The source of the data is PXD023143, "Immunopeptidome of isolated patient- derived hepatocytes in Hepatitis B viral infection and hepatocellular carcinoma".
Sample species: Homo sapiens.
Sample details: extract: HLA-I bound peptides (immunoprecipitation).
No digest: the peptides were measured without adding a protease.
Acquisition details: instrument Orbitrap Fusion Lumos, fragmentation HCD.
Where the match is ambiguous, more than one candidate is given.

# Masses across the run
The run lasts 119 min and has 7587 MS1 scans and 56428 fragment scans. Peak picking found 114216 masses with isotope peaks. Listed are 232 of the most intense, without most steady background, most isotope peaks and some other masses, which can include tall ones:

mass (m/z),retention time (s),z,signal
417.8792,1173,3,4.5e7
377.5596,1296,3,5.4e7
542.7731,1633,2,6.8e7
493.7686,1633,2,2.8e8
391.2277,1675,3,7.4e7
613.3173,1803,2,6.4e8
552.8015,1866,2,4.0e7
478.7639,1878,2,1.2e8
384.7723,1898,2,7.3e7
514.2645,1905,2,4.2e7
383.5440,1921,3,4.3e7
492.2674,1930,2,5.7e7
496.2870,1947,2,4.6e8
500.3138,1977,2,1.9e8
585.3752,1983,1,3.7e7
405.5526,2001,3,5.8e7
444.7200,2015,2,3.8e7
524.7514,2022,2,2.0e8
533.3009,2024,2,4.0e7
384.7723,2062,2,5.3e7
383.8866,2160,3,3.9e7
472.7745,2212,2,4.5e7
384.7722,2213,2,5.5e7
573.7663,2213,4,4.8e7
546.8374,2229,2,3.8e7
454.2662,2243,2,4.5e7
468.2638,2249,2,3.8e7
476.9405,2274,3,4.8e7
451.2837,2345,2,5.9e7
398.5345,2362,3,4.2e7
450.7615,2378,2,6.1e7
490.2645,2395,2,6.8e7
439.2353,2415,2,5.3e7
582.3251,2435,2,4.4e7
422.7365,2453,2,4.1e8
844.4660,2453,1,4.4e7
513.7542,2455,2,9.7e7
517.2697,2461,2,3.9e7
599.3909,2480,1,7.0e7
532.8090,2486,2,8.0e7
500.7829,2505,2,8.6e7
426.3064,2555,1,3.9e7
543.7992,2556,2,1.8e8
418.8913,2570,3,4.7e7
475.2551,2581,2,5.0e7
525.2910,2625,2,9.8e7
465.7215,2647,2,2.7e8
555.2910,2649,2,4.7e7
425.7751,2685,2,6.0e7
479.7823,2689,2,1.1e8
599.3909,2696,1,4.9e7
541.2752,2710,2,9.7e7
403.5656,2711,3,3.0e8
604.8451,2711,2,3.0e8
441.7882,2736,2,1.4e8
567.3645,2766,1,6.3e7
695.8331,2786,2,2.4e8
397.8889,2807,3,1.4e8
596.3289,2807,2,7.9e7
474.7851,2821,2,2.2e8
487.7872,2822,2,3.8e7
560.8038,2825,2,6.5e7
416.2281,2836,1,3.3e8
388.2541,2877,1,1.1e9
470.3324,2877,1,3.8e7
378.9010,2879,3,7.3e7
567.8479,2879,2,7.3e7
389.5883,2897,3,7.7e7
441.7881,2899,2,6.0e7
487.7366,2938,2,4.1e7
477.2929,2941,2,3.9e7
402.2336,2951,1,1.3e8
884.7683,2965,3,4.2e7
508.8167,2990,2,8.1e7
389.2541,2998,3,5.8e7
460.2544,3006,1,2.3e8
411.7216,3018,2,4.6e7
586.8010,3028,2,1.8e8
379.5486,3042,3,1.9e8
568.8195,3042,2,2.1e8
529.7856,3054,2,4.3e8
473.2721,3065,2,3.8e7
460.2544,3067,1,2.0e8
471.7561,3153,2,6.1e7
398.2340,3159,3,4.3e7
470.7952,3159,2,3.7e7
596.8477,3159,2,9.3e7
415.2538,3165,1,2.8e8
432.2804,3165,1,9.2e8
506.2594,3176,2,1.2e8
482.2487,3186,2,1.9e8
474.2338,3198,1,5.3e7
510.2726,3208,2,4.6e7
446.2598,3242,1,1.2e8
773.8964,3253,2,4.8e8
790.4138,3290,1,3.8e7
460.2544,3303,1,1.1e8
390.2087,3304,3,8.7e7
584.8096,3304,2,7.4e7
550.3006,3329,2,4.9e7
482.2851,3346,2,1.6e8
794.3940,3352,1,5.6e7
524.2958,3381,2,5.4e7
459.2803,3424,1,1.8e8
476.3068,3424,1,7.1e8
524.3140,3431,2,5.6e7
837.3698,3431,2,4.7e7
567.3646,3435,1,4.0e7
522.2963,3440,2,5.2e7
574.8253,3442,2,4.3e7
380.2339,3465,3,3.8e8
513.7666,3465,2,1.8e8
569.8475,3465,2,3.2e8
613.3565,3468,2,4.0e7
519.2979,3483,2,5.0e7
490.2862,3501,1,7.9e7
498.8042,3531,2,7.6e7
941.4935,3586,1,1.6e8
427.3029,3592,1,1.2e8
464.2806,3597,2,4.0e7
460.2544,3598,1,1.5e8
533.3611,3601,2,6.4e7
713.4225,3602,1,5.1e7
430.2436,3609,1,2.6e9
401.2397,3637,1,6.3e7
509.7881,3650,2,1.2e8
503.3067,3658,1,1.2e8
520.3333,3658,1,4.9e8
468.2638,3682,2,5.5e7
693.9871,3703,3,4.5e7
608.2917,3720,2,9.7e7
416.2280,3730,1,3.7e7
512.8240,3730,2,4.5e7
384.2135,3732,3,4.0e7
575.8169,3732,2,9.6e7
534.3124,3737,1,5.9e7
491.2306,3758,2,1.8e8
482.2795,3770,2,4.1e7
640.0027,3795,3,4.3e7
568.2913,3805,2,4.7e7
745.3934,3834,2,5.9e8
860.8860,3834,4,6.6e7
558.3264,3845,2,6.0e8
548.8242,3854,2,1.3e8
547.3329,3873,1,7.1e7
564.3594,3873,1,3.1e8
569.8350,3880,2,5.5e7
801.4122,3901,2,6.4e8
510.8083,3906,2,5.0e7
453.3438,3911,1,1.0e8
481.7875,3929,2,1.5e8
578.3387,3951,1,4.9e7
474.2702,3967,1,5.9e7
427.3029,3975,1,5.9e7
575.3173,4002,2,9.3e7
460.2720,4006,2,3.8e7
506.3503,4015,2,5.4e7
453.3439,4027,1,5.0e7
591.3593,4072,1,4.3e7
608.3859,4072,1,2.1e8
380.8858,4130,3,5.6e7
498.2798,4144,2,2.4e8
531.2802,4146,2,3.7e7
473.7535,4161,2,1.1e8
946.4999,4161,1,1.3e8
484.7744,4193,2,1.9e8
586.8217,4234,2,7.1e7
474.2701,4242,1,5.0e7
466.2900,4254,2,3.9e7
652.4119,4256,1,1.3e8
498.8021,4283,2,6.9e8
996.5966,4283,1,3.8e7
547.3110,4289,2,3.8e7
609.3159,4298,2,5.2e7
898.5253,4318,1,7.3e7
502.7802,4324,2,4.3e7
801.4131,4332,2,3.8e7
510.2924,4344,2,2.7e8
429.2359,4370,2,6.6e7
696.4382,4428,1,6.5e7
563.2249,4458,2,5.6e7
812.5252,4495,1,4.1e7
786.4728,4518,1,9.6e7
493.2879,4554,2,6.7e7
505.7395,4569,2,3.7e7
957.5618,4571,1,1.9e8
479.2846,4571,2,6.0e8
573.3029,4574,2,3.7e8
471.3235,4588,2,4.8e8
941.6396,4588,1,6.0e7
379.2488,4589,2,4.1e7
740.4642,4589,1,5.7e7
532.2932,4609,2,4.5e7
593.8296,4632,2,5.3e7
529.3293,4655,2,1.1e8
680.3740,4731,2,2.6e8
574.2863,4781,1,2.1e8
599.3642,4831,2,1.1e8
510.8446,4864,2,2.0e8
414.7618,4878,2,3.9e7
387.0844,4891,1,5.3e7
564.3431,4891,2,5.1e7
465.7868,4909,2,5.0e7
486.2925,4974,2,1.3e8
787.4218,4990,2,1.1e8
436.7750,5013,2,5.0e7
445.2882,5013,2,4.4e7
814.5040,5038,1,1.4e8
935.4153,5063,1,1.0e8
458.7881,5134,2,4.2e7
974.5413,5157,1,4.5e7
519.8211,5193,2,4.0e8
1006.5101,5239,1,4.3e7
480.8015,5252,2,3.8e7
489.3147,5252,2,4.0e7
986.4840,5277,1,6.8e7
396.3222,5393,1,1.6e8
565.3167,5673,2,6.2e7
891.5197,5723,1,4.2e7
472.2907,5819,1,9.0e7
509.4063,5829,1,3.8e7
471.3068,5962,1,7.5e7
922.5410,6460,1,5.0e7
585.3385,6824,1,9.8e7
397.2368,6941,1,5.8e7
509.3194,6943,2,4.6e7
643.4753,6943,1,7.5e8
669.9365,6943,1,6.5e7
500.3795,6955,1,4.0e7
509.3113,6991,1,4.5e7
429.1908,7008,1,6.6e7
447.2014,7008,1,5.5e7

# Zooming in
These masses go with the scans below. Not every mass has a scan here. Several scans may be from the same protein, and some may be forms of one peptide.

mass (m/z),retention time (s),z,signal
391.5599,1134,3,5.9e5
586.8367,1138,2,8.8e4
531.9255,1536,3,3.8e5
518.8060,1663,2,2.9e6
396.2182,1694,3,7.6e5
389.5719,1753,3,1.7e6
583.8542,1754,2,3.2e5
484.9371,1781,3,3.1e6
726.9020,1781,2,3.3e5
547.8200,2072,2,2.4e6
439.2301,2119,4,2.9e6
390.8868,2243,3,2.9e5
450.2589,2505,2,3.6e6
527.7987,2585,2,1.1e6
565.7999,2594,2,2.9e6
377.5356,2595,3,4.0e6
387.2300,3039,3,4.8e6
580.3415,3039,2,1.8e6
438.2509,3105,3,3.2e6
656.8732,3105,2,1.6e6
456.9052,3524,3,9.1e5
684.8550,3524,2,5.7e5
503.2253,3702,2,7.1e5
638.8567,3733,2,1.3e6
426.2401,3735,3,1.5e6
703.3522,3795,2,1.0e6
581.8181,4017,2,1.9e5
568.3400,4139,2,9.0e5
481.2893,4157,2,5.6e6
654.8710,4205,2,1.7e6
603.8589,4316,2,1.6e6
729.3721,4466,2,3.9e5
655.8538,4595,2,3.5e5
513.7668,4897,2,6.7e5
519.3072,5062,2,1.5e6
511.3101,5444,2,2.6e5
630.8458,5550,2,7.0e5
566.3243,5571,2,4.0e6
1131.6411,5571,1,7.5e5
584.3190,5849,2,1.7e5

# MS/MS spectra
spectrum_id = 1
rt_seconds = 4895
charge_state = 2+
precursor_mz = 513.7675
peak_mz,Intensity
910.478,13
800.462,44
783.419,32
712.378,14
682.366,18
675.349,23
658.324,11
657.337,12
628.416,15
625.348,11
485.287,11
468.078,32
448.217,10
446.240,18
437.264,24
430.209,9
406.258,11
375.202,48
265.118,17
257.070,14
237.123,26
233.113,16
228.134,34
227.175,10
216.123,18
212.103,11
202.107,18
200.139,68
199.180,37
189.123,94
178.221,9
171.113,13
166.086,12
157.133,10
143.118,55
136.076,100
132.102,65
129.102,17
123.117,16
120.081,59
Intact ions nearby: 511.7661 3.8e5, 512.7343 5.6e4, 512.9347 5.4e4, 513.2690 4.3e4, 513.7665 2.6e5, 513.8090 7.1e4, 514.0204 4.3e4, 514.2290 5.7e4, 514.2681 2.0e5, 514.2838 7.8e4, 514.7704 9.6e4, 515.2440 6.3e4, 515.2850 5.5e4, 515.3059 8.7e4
Best hit: NLFAQTYGL (prob. 0.99)
Source protein: Ubiquitin-like modifier-activating enzyme 1 (UBA1, P22314)
Explained peaks:
132.102 y1+
189.123 y2+
228.134 b2+
375.202 b3+
446.240 b4+
675.349 b6+
171.113 y2-H2O+
657.337 b6-H2O+
658.324 b6-NH3+
200.139 a2+
237.123 internal TY-CO
265.118 internal TY
448.217 internal FAQT
120.081 Imm-F
136.076 Imm-Y

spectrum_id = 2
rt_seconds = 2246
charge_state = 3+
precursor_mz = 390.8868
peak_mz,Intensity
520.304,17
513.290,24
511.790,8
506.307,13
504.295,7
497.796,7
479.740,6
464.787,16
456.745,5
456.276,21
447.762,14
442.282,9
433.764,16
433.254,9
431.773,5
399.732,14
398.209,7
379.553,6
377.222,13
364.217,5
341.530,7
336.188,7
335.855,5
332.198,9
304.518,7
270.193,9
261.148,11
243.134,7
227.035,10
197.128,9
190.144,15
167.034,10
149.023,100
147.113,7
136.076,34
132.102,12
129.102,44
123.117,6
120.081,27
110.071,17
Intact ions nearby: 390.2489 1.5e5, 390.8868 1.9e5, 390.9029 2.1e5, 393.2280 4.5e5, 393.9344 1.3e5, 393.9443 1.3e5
Best hit: RIYANMFKK (prob. 0.98)
Source protein: Peptidyl-prolyl cis-trans isomerase FKBP5 (FKBP5, Q13451)
Explained peaks:
147.113 y1+
270.193 b2+
433.254 b3+
504.295 b4+
129.102 y1-H2O+
120.081 Imm-F
136.076 Imm-Y

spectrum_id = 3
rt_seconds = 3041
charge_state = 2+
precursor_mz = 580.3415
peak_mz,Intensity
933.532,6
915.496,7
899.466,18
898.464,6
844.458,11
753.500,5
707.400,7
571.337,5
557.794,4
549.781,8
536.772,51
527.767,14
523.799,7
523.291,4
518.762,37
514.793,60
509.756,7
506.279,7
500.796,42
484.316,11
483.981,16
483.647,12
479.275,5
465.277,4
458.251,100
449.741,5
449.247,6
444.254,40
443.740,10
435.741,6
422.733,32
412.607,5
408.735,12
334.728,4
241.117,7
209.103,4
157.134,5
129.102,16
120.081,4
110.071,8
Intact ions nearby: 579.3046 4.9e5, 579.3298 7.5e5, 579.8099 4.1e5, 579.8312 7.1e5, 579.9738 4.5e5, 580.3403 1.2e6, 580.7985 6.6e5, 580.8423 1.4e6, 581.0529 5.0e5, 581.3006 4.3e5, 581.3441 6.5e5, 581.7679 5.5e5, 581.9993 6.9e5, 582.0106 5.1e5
Best hit: RQKFFHAIL (prob. 0.90)
Source protein: Phosphatidylcholine translocator ABCB4 (ABCB4, P21439)
Explained peaks:
707.400 b5+
844.458 b6+
422.733 b6++
915.496 b7+
458.251 b7++
514.793 b8++
898.464 b7-NH3+
449.247 b7-H2O++
449.741 b7-NH3++
506.279 b8-NH3++
571.337 prec-H2O++
209.103 internal HA
110.071 Imm-H
120.081 Imm-F

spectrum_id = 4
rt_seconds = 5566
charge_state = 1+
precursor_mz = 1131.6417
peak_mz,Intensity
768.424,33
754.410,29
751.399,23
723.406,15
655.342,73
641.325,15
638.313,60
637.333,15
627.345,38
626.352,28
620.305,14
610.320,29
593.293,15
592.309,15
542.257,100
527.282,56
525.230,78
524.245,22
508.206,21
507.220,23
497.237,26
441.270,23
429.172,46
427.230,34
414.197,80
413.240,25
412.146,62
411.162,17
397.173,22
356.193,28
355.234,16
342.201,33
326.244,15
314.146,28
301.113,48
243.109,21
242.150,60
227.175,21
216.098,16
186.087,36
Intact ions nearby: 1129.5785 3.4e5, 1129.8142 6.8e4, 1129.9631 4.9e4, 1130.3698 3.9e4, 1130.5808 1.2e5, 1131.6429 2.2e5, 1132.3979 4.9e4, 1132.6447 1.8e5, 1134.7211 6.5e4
Best hit: IQNADLIVVF (prob. 0.99)
Source protein: Phosphatidylcholine translocator ABCB4 (ABCB4, P21439) (or a close relative)
Explained peaks:
242.150 b2+
356.193 b3+
427.230 b4+
542.257 b5+
655.342 b6+
768.424 b7+
524.245 b5-H2O+
525.230 b5-NH3+
637.333 b6-H2O+
638.313 b6-NH3+
751.399 b7-NH3+
627.345 a6+
301.113 internal NAD
314.146 internal QNA
326.244 internal LIV
342.201 internal DLI
413.240 internal ADLI
414.197 internal NADL
429.172 internal QNAD
441.270 internal DLIV

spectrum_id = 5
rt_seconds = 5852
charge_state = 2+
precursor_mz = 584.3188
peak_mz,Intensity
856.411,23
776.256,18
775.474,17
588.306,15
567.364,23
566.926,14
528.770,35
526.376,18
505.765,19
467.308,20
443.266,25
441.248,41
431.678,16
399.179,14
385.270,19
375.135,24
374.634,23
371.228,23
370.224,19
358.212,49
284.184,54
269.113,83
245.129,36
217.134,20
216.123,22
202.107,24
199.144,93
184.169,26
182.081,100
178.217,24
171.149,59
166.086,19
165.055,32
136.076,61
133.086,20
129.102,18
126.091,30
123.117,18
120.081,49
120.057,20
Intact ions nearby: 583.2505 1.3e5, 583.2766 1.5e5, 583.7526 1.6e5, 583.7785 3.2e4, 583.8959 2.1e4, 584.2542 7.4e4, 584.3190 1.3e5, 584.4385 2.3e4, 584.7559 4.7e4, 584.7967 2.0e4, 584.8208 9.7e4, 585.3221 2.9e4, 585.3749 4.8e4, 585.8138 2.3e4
Best hit: VVIPFLTESY (prob. 0.85)
Source protein: Ubiquitin-like modifier-activating enzyme 1 (UBA1, P22314)
Explained peaks:
182.081 y1+
269.113 y2+
856.411 y7+
199.144 b2+
171.149 a2+
358.212 internal IPF
588.306 internal PFLTE
120.081 Imm-F
136.076 Imm-Y

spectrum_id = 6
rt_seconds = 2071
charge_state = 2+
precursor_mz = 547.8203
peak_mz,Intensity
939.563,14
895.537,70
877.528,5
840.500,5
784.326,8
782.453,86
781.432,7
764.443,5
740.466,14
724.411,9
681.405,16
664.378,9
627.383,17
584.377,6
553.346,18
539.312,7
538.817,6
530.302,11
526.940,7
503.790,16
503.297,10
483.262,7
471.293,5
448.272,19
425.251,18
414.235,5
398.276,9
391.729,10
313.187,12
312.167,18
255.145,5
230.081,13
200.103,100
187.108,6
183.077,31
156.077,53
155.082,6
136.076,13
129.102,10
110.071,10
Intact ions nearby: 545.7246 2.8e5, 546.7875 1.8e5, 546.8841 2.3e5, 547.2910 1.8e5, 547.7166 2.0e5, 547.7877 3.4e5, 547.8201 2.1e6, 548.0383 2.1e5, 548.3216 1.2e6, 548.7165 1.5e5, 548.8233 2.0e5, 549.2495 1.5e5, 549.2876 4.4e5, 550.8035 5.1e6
Best hit: AQITQKIGVH (prob. 0.99)
Source protein: Ubiquitin-like protein ISG15 (ISG15, P05161)
Explained peaks:
156.077 y1+
255.145 y2+
312.167 y3+
425.251 y4+
553.346 y5+
681.405 y6+
782.453 y7+
391.729 y7++
895.537 y8+
448.272 y8++
200.103 b2+
313.187 b3+
414.235 b4+
840.500 b8+
939.563 b9+
664.378 y6-NH3+
764.443 y7-H2O+
877.528 y8-H2O+
503.297 y9-H2O++
503.790 y9-NH3++
183.077 b2-NH3+
538.817 prec-H2O++
539.312 prec-NH3++
398.276 internal KIGV
471.293 internal ITQK
110.071 Imm-H

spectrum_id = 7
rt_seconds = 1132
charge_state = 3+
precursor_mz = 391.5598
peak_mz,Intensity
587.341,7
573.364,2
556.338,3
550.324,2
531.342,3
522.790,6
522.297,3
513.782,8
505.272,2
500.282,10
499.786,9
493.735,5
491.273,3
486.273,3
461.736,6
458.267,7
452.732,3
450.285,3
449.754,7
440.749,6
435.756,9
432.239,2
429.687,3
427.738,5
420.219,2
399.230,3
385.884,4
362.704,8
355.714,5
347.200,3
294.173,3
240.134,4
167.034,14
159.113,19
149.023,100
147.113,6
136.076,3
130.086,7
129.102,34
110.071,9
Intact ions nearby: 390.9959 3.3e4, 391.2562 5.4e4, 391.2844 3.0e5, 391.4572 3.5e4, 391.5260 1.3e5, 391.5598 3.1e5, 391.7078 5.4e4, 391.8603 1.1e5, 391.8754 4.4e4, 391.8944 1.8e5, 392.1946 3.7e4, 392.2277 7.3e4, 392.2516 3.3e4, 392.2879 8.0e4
Best hit: RLFRHSTQK (prob. 0.99)
Source protein: Phosphatidylcholine translocator ABCB4 (ABCB4, P21439)
Explained peaks:
147.113 y1+
573.364 b4+
355.714 b5++
399.230 b6++
449.754 b7++
513.782 b8++
129.102 y1-H2O+
130.086 y1-NH3+
556.338 b4-NH3+
347.200 b5-NH3++
440.749 b7-H2O++
505.272 b8-NH3++
385.884 prec-NH3+++
110.071 Imm-H

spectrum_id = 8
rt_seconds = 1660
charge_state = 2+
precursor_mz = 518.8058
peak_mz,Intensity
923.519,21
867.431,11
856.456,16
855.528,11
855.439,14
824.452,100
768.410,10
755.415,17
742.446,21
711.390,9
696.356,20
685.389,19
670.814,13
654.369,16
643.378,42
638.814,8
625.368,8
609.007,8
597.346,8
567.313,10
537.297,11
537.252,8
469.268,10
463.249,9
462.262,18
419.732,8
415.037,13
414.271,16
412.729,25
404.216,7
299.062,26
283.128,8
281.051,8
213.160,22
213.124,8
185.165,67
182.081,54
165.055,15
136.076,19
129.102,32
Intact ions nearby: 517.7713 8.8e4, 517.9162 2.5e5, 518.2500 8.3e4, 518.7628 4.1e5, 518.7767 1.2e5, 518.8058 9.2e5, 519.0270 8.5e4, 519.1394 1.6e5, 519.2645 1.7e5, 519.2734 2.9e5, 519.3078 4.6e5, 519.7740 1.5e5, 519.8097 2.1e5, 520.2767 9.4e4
Best hit: IVKEKGTVY (prob. 0.99)
Source protein: Peptidyl-prolyl cis-trans isomerase FKBP5 (FKBP5, Q13451)
Explained peaks:
182.081 y1+
567.313 y5+
696.356 y6+
824.452 y7+
412.729 y7++
923.519 y8+
462.262 y8++
213.160 b2+
855.528 b8+
404.216 y7-NH3++
185.165 a2+
136.076 Imm-Y
Probably co-isolated: AQRIQNGSY/2 at m/z 518.76, with b5+ 597.346, b6+ 711.390, b7+ 768.410, b8+ 855.439

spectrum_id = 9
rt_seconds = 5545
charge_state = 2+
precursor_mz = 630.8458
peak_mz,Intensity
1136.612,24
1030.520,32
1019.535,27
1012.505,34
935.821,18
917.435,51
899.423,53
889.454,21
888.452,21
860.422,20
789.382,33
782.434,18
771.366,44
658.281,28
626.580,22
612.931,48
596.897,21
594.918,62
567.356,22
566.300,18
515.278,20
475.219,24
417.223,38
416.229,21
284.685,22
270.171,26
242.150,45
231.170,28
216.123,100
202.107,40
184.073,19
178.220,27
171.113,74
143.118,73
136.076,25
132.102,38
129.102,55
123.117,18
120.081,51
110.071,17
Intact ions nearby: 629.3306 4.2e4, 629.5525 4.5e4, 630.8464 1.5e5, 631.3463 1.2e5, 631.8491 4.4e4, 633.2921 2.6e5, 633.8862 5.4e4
Best hit: GLAPFTEGGSLVL (prob. 0.90)
Source protein: Apolipoprotein L1 (APOL1, O14791)
Explained peaks:
132.102 y1+
231.170 y2+
1019.535 y10+
171.113 b2+
242.150 b3+
917.435 b10+
1030.520 b11+
899.423 b10-H2O+
1012.505 b11-H2O+
143.118 a2+
475.219 internal PFTE
120.081 Imm-F

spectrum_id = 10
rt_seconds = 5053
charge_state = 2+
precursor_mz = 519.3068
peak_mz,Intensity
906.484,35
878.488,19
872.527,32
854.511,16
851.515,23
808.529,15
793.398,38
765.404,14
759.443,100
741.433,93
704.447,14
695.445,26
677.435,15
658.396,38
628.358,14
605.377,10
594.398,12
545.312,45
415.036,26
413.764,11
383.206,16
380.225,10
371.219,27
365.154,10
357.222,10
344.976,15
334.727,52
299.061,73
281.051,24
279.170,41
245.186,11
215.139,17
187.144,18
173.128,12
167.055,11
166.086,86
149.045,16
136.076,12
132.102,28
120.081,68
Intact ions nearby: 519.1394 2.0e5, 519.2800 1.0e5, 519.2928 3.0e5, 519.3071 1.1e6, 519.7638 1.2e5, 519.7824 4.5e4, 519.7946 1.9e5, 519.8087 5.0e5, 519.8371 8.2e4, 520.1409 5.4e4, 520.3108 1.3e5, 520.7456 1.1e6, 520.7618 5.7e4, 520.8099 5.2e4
Best hit: KM[Oxidation]IGVLTLF (prob. 0.99)
Source protein: Phosphatidylcholine translocator ABCB4 (ABCB4, P21439)
Explained peaks:
166.086 y1+
279.170 y2+
545.312 b5+
658.396 b6+
759.443 b7+
872.527 b8+
594.398 b6-CH4SO+
695.445 b7-CH4SO+
741.433 b7-H2O+
371.219 b7-H2O++
808.529 b8-CH4SO+
854.511 b8-H2O+
187.144 internal LT-CO
215.139 internal LT
120.081 Imm-F

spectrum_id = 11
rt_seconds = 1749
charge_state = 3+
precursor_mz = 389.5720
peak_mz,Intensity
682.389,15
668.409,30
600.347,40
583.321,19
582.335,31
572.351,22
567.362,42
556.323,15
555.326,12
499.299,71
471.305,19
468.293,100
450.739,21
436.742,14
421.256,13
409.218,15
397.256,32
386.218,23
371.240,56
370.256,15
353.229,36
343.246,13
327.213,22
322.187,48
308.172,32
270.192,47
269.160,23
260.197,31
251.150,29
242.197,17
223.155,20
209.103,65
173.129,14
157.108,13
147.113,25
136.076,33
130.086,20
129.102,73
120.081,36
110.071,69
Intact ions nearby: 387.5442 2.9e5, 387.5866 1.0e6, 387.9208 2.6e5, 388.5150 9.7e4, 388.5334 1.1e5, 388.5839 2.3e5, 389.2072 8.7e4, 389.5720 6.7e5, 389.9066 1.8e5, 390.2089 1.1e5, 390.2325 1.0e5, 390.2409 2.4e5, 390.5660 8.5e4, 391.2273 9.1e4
Best hit: RLTQTVAHLK (prob. 0.99)
Source protein: Ubiquitin-like protein ISG15 (ISG15, P05161)
Explained peaks:
147.113 y1+
260.197 y2+
397.256 y3+
468.293 y4+
567.362 y5+
668.409 y6+
270.192 b2+
371.240 b3+
499.299 b4+
600.347 b5+
129.102 y1-H2O+
130.086 y1-NH3+
353.229 b3-H2O+
582.335 b5-H2O+
583.321 b5-NH3+
682.389 b6-NH3+
242.197 a2+
343.246 a3+
471.305 a4+
572.351 a5+
209.103 internal AH
223.155 internal HL-CO
251.150 internal HL
308.172 internal VAH
322.187 internal AHL
409.218 internal TVAH
421.256 internal VAHL
110.071 Imm-H

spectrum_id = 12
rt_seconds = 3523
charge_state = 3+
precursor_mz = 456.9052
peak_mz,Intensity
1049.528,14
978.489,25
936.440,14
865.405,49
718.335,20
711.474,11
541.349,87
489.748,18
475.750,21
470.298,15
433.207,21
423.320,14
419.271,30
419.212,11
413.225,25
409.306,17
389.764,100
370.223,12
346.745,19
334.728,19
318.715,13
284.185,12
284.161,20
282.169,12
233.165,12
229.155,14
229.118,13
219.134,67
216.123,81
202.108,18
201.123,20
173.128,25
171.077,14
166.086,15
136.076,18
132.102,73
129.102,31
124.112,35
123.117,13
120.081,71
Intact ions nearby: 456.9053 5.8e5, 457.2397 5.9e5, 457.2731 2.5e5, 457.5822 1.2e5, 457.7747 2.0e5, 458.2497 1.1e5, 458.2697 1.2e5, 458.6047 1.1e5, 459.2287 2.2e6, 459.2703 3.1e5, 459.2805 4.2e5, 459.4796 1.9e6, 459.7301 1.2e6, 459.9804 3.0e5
Best hit: KKSDGSDFLATSL (prob. 0.99)
Source protein: Uncharacterized protein KIAA1958 (KIAA1958, Q8N8K9)
Explained peaks:
132.102 y1+
219.134 y2+
129.102 b2++
718.335 b7+
865.405 b8+
433.207 b8++
978.489 b9+
489.748 b9++
1049.528 b10+
201.123 y2-H2O+
120.081 Imm-F

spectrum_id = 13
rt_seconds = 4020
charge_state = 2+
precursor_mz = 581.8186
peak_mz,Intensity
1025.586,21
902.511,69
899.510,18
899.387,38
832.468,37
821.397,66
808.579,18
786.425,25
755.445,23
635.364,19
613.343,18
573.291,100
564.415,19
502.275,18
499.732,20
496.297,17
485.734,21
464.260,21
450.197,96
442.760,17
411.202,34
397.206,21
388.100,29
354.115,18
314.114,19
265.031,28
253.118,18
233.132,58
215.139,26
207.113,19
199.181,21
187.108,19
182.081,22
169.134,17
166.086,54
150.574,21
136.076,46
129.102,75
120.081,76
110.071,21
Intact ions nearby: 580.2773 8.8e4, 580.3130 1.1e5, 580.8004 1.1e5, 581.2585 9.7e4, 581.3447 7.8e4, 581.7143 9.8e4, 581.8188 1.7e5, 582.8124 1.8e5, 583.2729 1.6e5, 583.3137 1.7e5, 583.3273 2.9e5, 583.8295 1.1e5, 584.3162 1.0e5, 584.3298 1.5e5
Best hit: M[Oxidation]LFERQPLI (prob. 0.90)
Source protein: Phosphatidylcholine translocator ABCB4 (ABCB4, P21439)
Explained peaks:
755.445 y6+
902.511 y7+
821.397 b6+
411.202 b6++
442.760 y7-H2O++
233.132 a2+
120.081 Imm-F

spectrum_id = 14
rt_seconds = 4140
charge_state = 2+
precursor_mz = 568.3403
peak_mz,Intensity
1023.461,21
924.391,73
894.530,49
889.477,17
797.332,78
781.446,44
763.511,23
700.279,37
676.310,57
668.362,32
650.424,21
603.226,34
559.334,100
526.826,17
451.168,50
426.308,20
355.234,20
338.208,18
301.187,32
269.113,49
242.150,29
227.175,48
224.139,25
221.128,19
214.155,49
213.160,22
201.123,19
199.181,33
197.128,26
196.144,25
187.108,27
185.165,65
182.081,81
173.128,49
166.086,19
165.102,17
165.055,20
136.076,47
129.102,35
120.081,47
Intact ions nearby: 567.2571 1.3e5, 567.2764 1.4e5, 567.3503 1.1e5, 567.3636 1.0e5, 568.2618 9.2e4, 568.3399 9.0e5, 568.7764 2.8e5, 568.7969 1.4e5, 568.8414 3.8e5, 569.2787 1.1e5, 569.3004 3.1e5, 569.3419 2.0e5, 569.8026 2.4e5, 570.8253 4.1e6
Best hit: QLILKAISSY (prob. 0.99)
Source protein: Core histone macro-H2A.1 (MACROH2A1, O75367)
Explained peaks:
182.081 y1+
269.113 y2+
668.362 y6+
781.446 y7+
894.530 y8+
242.150 b2+
355.234 b3+
224.139 b2-H2O+
338.208 b3-NH3+
650.424 b6-NH3+
763.511 b7-NH3+
214.155 a2+
559.334 prec-H2O++
426.308 internal ILKA
136.076 Imm-Y

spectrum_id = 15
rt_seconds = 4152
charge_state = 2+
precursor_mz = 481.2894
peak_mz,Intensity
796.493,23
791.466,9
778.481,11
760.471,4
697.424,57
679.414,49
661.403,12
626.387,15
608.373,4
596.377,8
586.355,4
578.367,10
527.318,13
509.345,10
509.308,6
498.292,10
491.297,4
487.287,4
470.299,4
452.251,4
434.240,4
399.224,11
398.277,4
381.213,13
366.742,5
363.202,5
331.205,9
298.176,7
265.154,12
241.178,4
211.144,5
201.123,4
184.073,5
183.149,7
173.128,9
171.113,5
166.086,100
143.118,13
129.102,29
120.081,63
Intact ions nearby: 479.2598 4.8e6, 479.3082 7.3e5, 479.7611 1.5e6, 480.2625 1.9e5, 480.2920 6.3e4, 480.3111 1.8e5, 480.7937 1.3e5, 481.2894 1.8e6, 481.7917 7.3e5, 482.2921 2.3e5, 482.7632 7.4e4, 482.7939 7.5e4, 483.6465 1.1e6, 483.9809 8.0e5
Best hit: GLKPLSTVF (prob. 0.99)
Source protein: Ubiquitin-like protein ISG15 (ISG15, P05161)
Explained peaks:
166.086 y1+
265.154 y2+
791.466 y7+
171.113 b2+
509.345 b5+
596.377 b6+
697.424 b7+
796.493 b8+
578.367 b6-H2O+
679.414 b7-H2O+
778.481 b8-H2O+
143.118 a2+
173.128 internal LS-CO
183.149 internal PL-CO
201.123 internal LS
211.144 internal PL
298.176 internal PLS
399.224 internal PLST
498.292 internal PLSTV
120.081 Imm-F

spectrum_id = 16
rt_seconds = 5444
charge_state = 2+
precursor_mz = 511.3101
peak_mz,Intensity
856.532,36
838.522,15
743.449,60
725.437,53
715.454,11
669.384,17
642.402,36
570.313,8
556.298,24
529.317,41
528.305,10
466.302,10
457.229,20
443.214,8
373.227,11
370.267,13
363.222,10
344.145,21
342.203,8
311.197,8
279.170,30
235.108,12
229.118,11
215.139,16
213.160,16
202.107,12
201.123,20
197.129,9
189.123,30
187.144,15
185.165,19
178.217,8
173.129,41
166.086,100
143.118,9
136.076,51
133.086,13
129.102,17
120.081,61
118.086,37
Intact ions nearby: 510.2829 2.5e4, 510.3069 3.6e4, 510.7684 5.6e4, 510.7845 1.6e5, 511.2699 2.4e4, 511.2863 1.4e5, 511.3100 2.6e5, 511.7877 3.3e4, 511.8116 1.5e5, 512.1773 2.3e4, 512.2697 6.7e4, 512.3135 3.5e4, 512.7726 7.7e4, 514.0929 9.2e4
Compared with scan 10, the neutral mass is about 15.99 Da lighter. The peaks in common include scan 10's y1+ and y2+. Shifted by that mass: scan 10's b5+ to 529.317, b6+ to 642.402, b7+ to 743.449, b8+ to 856.532.
Best hit: KMIGVLTLF (prob. 0.99)
Source protein: Phosphatidylcholine translocator ABCB4 (ABCB4, P21439)
Explained peaks:
166.086 y1+
279.170 y2+
373.227 b3+
529.317 b5+
642.402 b6+
743.449 b7+
856.532 b8+
725.437 b7-H2O+
363.222 b7-H2O++
838.522 b8-H2O+
715.454 a7+
185.165 internal VL-CO
187.144 internal LT-CO
197.129 internal LT-H2O
213.160 internal VL
215.139 internal LT
120.081 Imm-F

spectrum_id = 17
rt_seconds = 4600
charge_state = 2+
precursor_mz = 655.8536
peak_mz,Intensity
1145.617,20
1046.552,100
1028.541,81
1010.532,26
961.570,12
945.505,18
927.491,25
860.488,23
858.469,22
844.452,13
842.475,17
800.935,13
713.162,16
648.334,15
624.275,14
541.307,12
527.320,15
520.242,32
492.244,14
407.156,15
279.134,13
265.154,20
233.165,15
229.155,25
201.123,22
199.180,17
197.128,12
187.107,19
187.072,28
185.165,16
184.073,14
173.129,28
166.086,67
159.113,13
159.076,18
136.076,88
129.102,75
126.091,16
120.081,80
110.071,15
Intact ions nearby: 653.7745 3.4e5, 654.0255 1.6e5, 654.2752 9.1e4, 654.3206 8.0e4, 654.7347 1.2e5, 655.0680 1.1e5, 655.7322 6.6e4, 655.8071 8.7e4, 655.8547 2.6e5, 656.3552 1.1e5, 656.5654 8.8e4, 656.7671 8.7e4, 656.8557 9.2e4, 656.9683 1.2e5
Against scan 15, this peptide measures about 349.13 Da heavier. Recurring here: scan 15's y1+ and y2+. Moved by the same mass: scan 15's b2+ to 520.242 (b5+ here), b5+ to 858.469 (b8+ here), b6+ to 945.505 (b9+ here), b7+ to 1046.552 (b10+ here), b8+ to 1145.617 (b11+ here).
Best hit: GEYGLKPLSTVF (prob. 0.99)
Source protein: Ubiquitin-like protein ISG15 (ISG15, P05161)
Explained peaks:
166.086 y1+
265.154 y2+
961.570 y9+
187.072 b2+
407.156 b4+
520.242 b5+
648.334 b6+
858.469 b8+
945.505 b9+
1046.552 b10+
1145.617 b11+
927.491 b9-H2O+
1028.541 b10-H2O+
159.076 a2+
492.244 a5+
173.129 internal LS-CO
201.123 internal LS
120.081 Imm-F
136.076 Imm-Y

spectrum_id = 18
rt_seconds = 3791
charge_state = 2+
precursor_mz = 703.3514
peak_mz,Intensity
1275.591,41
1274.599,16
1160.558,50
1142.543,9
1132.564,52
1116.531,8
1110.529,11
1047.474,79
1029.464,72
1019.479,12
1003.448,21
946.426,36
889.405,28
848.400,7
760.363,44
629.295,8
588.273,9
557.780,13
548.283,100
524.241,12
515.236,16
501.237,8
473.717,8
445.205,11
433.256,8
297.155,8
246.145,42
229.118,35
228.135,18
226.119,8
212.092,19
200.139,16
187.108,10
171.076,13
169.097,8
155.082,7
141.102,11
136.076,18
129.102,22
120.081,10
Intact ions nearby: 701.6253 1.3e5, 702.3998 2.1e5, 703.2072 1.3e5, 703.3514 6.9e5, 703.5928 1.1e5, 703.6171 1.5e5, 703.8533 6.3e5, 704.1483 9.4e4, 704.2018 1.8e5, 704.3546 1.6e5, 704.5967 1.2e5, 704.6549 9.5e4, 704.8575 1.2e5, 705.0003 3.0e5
Best hit: RLYDPDEGTINI (prob. 0.99)
Source protein: Phosphatidylcholine translocator ABCB4 (ABCB4, P21439)
Explained peaks:
246.145 y2+
433.256 b3+
548.283 b4+
760.363 b6+
889.405 b7+
445.205 b7++
946.426 b8+
473.717 b8++
1047.474 b9+
524.241 b9++
1160.558 b10+
1274.599 b11+
228.135 y2-H2O+
229.118 y2-NH3+
1029.464 b9-H2O+
515.236 b9-H2O++
1142.543 b10-H2O+
629.295 b11-NH3++
1019.479 a9+
1132.564 a10+
136.076 Imm-Y

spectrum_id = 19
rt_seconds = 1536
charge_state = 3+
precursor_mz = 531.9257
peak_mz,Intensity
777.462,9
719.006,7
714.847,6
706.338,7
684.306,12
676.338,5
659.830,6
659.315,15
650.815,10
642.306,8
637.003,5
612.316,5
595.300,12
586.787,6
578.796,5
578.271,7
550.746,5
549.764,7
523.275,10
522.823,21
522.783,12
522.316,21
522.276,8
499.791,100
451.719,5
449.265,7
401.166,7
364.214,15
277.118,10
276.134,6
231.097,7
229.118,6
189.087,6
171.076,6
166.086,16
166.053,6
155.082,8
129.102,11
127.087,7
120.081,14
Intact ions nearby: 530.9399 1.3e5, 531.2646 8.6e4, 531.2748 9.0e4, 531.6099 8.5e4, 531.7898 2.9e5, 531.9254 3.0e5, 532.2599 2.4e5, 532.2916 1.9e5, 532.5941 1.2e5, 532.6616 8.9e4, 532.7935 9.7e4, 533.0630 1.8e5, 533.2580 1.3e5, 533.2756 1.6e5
Best hit: AQRSTDKEAQGQQF (prob. 0.90)
Source protein: Protein FAM83G (FAM83G, A6ND36)
Explained peaks:
166.086 y1+
659.315 b6+
586.787 b11++
650.815 b12++
714.847 b13++
276.134 y2-H2O+
277.118 y2-NH3+
549.764 b10-NH3++
578.271 b11-NH3++
642.306 b12-NH3++
706.338 b13-NH3++
120.081 Imm-F

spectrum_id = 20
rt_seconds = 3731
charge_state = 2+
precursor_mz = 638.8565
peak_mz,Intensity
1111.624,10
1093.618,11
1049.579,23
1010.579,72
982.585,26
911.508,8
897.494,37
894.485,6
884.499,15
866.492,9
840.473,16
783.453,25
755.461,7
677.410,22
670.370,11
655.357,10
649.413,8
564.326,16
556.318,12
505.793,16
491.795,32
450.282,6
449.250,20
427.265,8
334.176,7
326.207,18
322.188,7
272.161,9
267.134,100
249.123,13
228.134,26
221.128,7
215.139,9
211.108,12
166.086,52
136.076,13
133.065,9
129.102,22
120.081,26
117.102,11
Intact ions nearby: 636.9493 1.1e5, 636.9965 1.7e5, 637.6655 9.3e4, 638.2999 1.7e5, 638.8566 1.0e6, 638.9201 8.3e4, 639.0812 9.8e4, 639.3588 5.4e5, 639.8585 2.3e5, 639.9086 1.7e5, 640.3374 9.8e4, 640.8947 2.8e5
Best hit: VQKAHIYGITF (prob. 0.99)
Source protein: Phosphatidylcholine translocator ABCB4 (ABCB4, P21439)
Explained peaks:
166.086 y1+
267.134 y2+
1049.579 y9+
228.134 b2+
427.265 b4+
564.326 b5+
677.410 b6+
840.473 b7+
897.494 b8+
449.250 b8++
1010.579 b9+
505.793 b9++
1111.624 b10+
556.318 b10++
249.123 y2-H2O+
211.108 b2-NH3+
1093.618 b10-H2O+
649.413 a6+
982.585 a9+
215.139 internal IT
272.161 internal GIT
322.188 internal AHI
334.176 internal IYG
450.282 internal KAHI
120.081 Imm-F
136.076 Imm-Y

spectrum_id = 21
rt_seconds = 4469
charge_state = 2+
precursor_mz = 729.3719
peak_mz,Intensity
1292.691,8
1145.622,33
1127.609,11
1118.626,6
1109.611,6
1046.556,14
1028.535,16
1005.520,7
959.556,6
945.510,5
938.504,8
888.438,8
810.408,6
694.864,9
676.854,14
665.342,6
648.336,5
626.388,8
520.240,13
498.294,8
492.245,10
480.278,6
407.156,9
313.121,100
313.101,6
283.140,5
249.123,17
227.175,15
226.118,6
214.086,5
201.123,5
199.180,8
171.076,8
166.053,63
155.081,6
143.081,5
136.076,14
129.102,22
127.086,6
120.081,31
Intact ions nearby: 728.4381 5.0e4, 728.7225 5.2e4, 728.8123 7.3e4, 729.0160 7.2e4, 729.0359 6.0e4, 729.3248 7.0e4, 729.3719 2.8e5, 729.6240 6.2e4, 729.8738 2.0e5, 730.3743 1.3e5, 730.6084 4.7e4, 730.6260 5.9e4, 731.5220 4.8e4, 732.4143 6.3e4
Against scan 17, this peptide measures about 147.04 Da heavier. Recurring here: that scan's b4+, b5+, b6+, b9+, b10+ and b11+. Moved by the same mass: that scan's y1+ to 313.121 (y2+ here).
Best hit: GEYGLKPLSTVFM[Oxidation] (prob. 0.99)
Source protein: Ubiquitin-like protein ISG15 (ISG15, P05161)
Explained peaks:
166.053 y1+
313.121 y2+
810.408 y7+
938.504 y8+
407.156 b4+
520.240 b5+
648.336 b6+
945.510 b9+
1046.556 b10+
1145.622 b11+
1292.691 b12+
249.123 y2-CH4SO+
1028.535 b10-H2O+
1127.609 b11-H2O+
492.245 a5+
201.123 internal LS
498.294 internal PLSTV
120.081 Imm-F
136.076 Imm-Y

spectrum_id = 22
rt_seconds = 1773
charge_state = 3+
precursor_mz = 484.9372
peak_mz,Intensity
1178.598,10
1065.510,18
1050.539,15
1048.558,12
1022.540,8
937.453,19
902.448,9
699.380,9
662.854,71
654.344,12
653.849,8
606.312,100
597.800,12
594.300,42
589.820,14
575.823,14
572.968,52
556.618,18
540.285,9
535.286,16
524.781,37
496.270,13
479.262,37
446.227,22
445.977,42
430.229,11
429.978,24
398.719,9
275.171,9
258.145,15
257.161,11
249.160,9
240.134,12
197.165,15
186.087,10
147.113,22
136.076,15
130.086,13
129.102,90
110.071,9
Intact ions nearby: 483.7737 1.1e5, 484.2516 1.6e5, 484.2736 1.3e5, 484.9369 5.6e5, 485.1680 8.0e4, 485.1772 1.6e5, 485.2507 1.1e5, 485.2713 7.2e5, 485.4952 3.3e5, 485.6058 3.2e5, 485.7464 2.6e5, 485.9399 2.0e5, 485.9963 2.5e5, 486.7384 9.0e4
Best hit: KLYGPYRNSVQK (prob. 0.99)
Source protein: Phosphatidylcholine translocator ABCB4 (ABCB4, P21439)
Explained peaks:
147.113 y1+
275.171 y2+
496.270 y8++
1048.558 y9+
524.781 y9++
606.312 y10++
662.854 y11++
540.285 b9++
589.820 b10++
653.849 b11++
129.102 y1-H2O+
130.086 y1-NH3+
257.161 y2-H2O+
258.145 y2-NH3+
597.800 y10-NH3++
654.344 y11-NH3++
479.262 prec-NH3+++
136.076 Imm-Y

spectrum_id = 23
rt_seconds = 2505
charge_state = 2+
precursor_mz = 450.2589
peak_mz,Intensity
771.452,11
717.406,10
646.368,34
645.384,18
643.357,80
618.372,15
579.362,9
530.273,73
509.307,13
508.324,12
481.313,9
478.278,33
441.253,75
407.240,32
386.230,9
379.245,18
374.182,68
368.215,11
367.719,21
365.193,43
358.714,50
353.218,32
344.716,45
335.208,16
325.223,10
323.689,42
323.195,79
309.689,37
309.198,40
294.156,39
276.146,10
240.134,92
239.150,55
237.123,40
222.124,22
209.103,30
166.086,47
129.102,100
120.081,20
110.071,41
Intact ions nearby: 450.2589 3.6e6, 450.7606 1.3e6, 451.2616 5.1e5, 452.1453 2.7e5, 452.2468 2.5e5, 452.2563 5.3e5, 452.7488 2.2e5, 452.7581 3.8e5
Best hit: QKIGVHAF (prob. 0.99)
Source protein: Ubiquitin-like protein ISG15 (ISG15, P05161)
Explained peaks:
166.086 y1+
237.123 y2+
374.182 y3+
530.273 y5+
643.357 y6+
771.452 y7+
386.230 y7++
367.719 b7++
239.150 b2-H2O+
240.134 b2-NH3+
353.218 b3-NH3+
508.324 b5-H2O+
509.307 b5-NH3+
645.384 b6-H2O+
646.368 b6-NH3+
323.195 b6-H2O++
323.689 b6-NH3++
717.406 b7-NH3+
358.714 b7-H2O++
441.253 prec-H2O++
209.103 internal HA
294.156 internal GVH
365.193 internal GVHA
407.240 internal IGVH
110.071 Imm-H
120.081 Imm-F

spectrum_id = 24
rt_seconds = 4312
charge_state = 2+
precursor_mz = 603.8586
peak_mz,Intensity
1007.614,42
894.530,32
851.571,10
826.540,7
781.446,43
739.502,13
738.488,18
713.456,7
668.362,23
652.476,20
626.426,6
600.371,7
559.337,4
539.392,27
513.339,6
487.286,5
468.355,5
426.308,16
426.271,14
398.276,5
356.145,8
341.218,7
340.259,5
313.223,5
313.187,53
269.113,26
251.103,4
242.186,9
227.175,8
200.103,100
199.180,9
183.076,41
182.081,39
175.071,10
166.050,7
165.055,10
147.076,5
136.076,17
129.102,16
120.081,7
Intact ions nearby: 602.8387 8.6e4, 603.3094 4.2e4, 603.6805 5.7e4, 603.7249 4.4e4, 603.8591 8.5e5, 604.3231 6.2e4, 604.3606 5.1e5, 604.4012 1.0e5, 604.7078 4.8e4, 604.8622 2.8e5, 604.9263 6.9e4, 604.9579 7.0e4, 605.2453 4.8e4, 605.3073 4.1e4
Against scan 14, this peptide measures about 71.04 Da heavier. Recurring here: that scan's y1+, y2+, y6+, y7+ and y8+. Shifted by that mass: scan 14's b2+ to 313.187 (b3+ here), b3+ to 426.271 (b4+ here).
Best hit: AQLILKAISSY (prob. 0.99)
Source protein: Core histone macro-H2A.1 (MACROH2A1, O75367)
Explained peaks:
182.081 y1+
269.113 y2+
356.145 y3+
668.362 y6+
781.446 y7+
894.530 y8+
1007.614 y9+
200.103 b2+
313.187 b3+
426.271 b4+
738.488 b7+
851.571 b8+
251.103 y2-H2O+
559.337 y10-H2O++
183.076 b2-NH3+
398.276 a4+
147.076 internal SS-CO
175.071 internal SS
199.180 internal LI-CO
227.175 internal LI
242.186 internal LK
313.223 internal LKA
340.259 internal LIL
426.308 internal ILKA
468.355 internal LILK
136.076 Imm-Y

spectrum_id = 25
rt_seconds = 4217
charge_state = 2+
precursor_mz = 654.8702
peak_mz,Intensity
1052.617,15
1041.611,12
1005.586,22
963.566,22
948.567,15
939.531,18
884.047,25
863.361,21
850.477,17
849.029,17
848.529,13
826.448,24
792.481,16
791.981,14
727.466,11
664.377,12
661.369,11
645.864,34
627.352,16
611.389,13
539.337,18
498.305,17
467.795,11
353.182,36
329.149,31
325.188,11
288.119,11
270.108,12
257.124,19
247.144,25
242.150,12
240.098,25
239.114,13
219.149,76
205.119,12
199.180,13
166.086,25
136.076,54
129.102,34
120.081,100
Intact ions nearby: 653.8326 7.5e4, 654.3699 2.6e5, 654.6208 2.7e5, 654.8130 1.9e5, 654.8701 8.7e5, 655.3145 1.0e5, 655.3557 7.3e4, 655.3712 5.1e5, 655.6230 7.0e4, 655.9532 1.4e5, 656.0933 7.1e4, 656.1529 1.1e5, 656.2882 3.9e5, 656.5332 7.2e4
Best hit: QQLLAQKGIYF (prob. 0.99)
Source protein: Phosphatidylcholine translocator ABCB4 (ABCB4, P21439) (or a close relative)
Explained peaks:
166.086 y1+
329.149 y2+
627.352 y5+
826.448 y7+
939.531 y8+
1052.617 y9+
257.124 b2+
239.114 b2-H2O+
240.098 b2-NH3+
353.182 b3-NH3+
664.377 b6-H2O+
792.481 b7-H2O+
850.477 b8-NH3+
963.566 b9-NH3+
645.864 prec-H2O++
242.150 internal QL
120.081 Imm-F
136.076 Imm-Y

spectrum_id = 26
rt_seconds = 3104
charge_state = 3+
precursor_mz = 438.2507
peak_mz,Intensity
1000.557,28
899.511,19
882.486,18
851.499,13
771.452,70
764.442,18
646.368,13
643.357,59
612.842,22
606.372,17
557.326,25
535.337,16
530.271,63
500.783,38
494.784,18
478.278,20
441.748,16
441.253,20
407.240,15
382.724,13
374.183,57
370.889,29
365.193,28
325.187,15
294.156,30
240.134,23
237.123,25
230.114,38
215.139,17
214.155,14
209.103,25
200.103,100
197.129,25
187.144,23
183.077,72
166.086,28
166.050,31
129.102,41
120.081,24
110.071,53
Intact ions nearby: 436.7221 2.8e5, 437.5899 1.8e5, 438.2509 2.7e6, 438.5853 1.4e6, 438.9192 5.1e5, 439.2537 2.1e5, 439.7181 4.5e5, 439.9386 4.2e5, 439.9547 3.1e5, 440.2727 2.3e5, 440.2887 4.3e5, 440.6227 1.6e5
Relative to scan 6, the neutral mass is about 218.10 Da heavier. The peaks in common include that scan's b2+. Moved by the same mass: that scan's y1+ to 374.183 (y3+ here), y3+ to 530.271 (y5+ here), y4+ to 643.357 (y6+ here), y5+ to 771.452 (y7+ here), y6+ to 899.511 (y8+ here).
Best hit: AQITQKIGVHAF (prob. 0.99)
Source protein: Ubiquitin-like protein ISG15 (ISG15, P05161)
Explained peaks:
166.086 y1+
237.123 y2+
374.183 y3+
530.271 y5+
643.357 y6+
771.452 y7+
899.511 y8+
1000.557 y9+
500.783 y9++
557.326 y10++
200.103 b2+
882.486 y8-NH3+
441.748 y8-NH3++
612.842 y11-NH3++
183.077 b2-NH3+
187.144 internal IT-CO
197.129 internal IT-H2O
209.103 internal HA
215.139 internal IT
230.114 internal TQ
294.156 internal GVH
365.193 internal GVHA
407.240 internal IGVH
110.071 Imm-H
120.081 Imm-F

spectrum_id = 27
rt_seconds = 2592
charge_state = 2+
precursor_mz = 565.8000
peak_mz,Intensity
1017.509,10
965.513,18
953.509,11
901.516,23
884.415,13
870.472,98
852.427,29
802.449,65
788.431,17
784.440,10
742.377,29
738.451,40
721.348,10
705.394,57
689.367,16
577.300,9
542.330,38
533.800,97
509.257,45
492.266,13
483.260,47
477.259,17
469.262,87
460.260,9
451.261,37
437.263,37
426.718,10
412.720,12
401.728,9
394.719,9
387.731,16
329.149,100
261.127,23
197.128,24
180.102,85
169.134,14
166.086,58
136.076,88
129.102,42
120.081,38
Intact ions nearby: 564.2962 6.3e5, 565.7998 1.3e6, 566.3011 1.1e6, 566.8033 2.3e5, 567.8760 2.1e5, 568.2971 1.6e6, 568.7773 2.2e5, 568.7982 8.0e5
Best hit: LM[Oxidation]KKEGVYF (prob. 0.99)
Source protein: Phosphatidylcholine translocator ABCB4 (ABCB4, P21439)
Explained peaks:
166.086 y1+
329.149 y2+
742.377 y6+
870.472 y7+
1017.509 y8+
509.257 y8++
261.127 b2+
802.449 b7+
401.728 b7++
965.513 b8+
483.260 b8++
953.509 y8-CH4SO+
477.259 y8-CH4SO++
197.128 b2-CH4SO+
738.451 b7-CH4SO+
784.440 b7-H2O+
901.516 b8-CH4SO+
533.800 prec-CH4SO++
120.081 Imm-F
136.076 Imm-Y

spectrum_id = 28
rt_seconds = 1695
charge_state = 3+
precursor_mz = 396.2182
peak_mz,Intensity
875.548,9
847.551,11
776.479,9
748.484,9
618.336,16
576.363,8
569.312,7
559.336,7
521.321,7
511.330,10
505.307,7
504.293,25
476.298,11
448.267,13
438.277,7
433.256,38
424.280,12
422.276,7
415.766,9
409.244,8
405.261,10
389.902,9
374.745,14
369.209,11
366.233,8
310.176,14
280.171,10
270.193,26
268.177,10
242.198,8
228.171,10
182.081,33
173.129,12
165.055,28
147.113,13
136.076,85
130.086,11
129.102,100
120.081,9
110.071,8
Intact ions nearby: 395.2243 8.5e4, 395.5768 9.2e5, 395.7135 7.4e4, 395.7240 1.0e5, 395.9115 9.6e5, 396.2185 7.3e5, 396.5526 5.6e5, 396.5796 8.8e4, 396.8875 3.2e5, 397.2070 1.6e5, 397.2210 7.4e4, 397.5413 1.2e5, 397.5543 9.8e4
Against scan 2, this peptide measures about 15.99 Da heavier. Shared peaks include scan 2's b2+, b3+, b4+ and y1+.
Best hit: RIYANM[Oxidation]FKK (prob. 0.99)
Source protein: Peptidyl-prolyl cis-trans isomerase FKBP5 (FKBP5, Q13451)
Explained peaks:
147.113 y1+
422.276 y3+
569.312 y4+
270.193 b2+
433.256 b3+
504.293 b4+
618.336 b5+
129.102 y1-H2O+
130.086 y1-NH3+
242.198 a2+
405.261 a3+
476.298 a4+
120.081 Imm-F
136.076 Imm-Y
Probably co-isolated: KRYKSIVKY/3 at m/z 395.58, with y1+ 182.081, y2+ 310.176, y3+ 409.244, b3+ 448.267, b4+ 576.363, b6+ 776.479, b7+ 875.548

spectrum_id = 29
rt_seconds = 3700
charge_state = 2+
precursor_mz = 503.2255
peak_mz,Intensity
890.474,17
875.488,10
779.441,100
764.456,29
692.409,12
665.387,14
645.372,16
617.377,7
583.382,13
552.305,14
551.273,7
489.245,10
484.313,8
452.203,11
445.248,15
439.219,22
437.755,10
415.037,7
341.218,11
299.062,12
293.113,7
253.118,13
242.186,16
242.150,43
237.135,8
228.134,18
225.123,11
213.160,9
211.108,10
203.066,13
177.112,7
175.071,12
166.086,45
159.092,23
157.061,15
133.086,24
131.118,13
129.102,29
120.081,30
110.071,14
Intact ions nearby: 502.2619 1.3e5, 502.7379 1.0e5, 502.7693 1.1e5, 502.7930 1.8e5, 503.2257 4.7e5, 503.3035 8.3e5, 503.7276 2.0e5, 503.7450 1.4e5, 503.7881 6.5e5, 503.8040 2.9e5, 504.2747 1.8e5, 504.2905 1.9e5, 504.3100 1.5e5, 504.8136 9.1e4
Best hit: SDWQHVSF (prob. 0.99)
Source protein: Neurofibromin (NF1, P21359)
Explained peaks:
166.086 y1+
253.118 y2+
489.245 y4+
203.066 b2+
175.071 a2+
452.203 internal WQH
551.273 internal WQHV
110.071 Imm-H
120.081 Imm-F
159.092 Imm-W

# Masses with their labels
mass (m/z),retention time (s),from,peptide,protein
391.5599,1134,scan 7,RLFRHSTQK,ABCB4
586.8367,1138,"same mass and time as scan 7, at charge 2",RLFRHSTQK,ABCB4
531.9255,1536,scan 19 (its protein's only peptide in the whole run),AQRSTDKEAQGQQF,FAM83G (rests on one peptide)
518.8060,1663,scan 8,IVKEKGTVY,FKBP5
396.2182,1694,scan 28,RIYANM[Oxidation]FKK,FKBP5
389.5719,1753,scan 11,RLTQTVAHLK,ISG15
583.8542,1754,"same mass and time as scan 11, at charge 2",RLTQTVAHLK,ISG15
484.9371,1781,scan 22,KLYGPYRNSVQK,ABCB4
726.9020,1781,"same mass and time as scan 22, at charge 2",KLYGPYRNSVQK,ABCB4
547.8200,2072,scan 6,AQITQKIGVH,ISG15
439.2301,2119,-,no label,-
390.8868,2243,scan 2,RIYANMFKK,FKBP5
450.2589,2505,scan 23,QKIGVHAF,ISG15
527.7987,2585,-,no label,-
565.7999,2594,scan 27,LM[Oxidation]KKEGVYF,ABCB4
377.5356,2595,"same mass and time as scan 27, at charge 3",LM[Oxidation]KKEGVYF,ABCB4
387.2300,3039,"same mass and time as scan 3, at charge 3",RQKFFHAIL,ABCB4
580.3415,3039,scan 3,RQKFFHAIL,ABCB4
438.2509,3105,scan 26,AQITQKIGVHAF,ISG15
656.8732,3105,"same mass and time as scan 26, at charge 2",AQITQKIGVHAF,ISG15
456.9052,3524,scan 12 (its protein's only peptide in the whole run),KKSDGSDFLATSL,KIAA1958 (rests on one peptide)
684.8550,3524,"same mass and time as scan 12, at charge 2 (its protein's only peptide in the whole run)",KKSDGSDFLATSL,KIAA1958 (rests on one peptide)
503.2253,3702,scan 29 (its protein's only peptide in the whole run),SDWQHVSF,NF1 (rests on one peptide)
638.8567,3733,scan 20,VQKAHIYGITF,ABCB4
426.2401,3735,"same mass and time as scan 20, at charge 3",VQKAHIYGITF,ABCB4
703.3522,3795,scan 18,RLYDPDEGTINI,ABCB4
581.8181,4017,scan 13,M[Oxidation]LFERQPLI,ABCB4
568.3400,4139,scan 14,QLILKAISSY,MACROH2A1
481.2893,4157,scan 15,GLKPLSTVF,ISG15
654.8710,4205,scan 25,QQLLAQKGIYF,ABCB4 (or a close relative)
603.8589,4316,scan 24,AQLILKAISSY,MACROH2A1
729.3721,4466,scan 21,GEYGLKPLSTVFM[Oxidation],ISG15
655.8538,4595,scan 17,GEYGLKPLSTVF,ISG15
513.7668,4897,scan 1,NLFAQTYGL,UBA1
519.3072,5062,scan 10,KM[Oxidation]IGVLTLF,ABCB4
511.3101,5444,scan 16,KMIGVLTLF,ABCB4
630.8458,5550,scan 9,GLAPFTEGGSLVL,APOL1
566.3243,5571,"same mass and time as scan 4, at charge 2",IQNADLIVVF,ABCB4 (or a close relative)
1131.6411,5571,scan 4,IQNADLIVVF,ABCB4 (or a close relative)
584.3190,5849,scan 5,VVIPFLTESY,UBA1

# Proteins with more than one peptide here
- Scans 1 and 5: 2 peptides of Ubiquitin-like modifier-activating enzyme 1 (UBA1, P22314). These scans cover residues 609-618 and 770-778 of its 1058 residues.
- Scans 2, 8 and 28: 2 peptides of Peptidyl-prolyl cis-trans isomerase FKBP5 (FKBP5, Q13451). These scans cover residues 270-278 and 407-415 of its 457 residues.
- Scans 3, 4, 7, 10, 13, 16, 18, 20, 22, 25 and 27: 10 peptides of Phosphatidylcholine translocator ABCB4 (ABCB4, P21439). These scans cover residues 38-46, 150-158, 444-455, 617-625, 661-669, 922-941, 1009-1017, 1243-1252 and 1264-1274 of its 1286 residues. 2 of the peptides could also come from a close relative.
- Scans 6, 11, 15, 17, 21, 23 and 26: 7 peptides of Ubiquitin-like protein ISG15 (ISG15, P05161). These scans cover residues 30-41, 99-108 and 138-150 of its 165 residues.
- Scans 14 and 24: 2 peptides of Core histone macro-H2A.1 (MACROH2A1, O75367). These scans cover residues 324-334 of its 369 residues.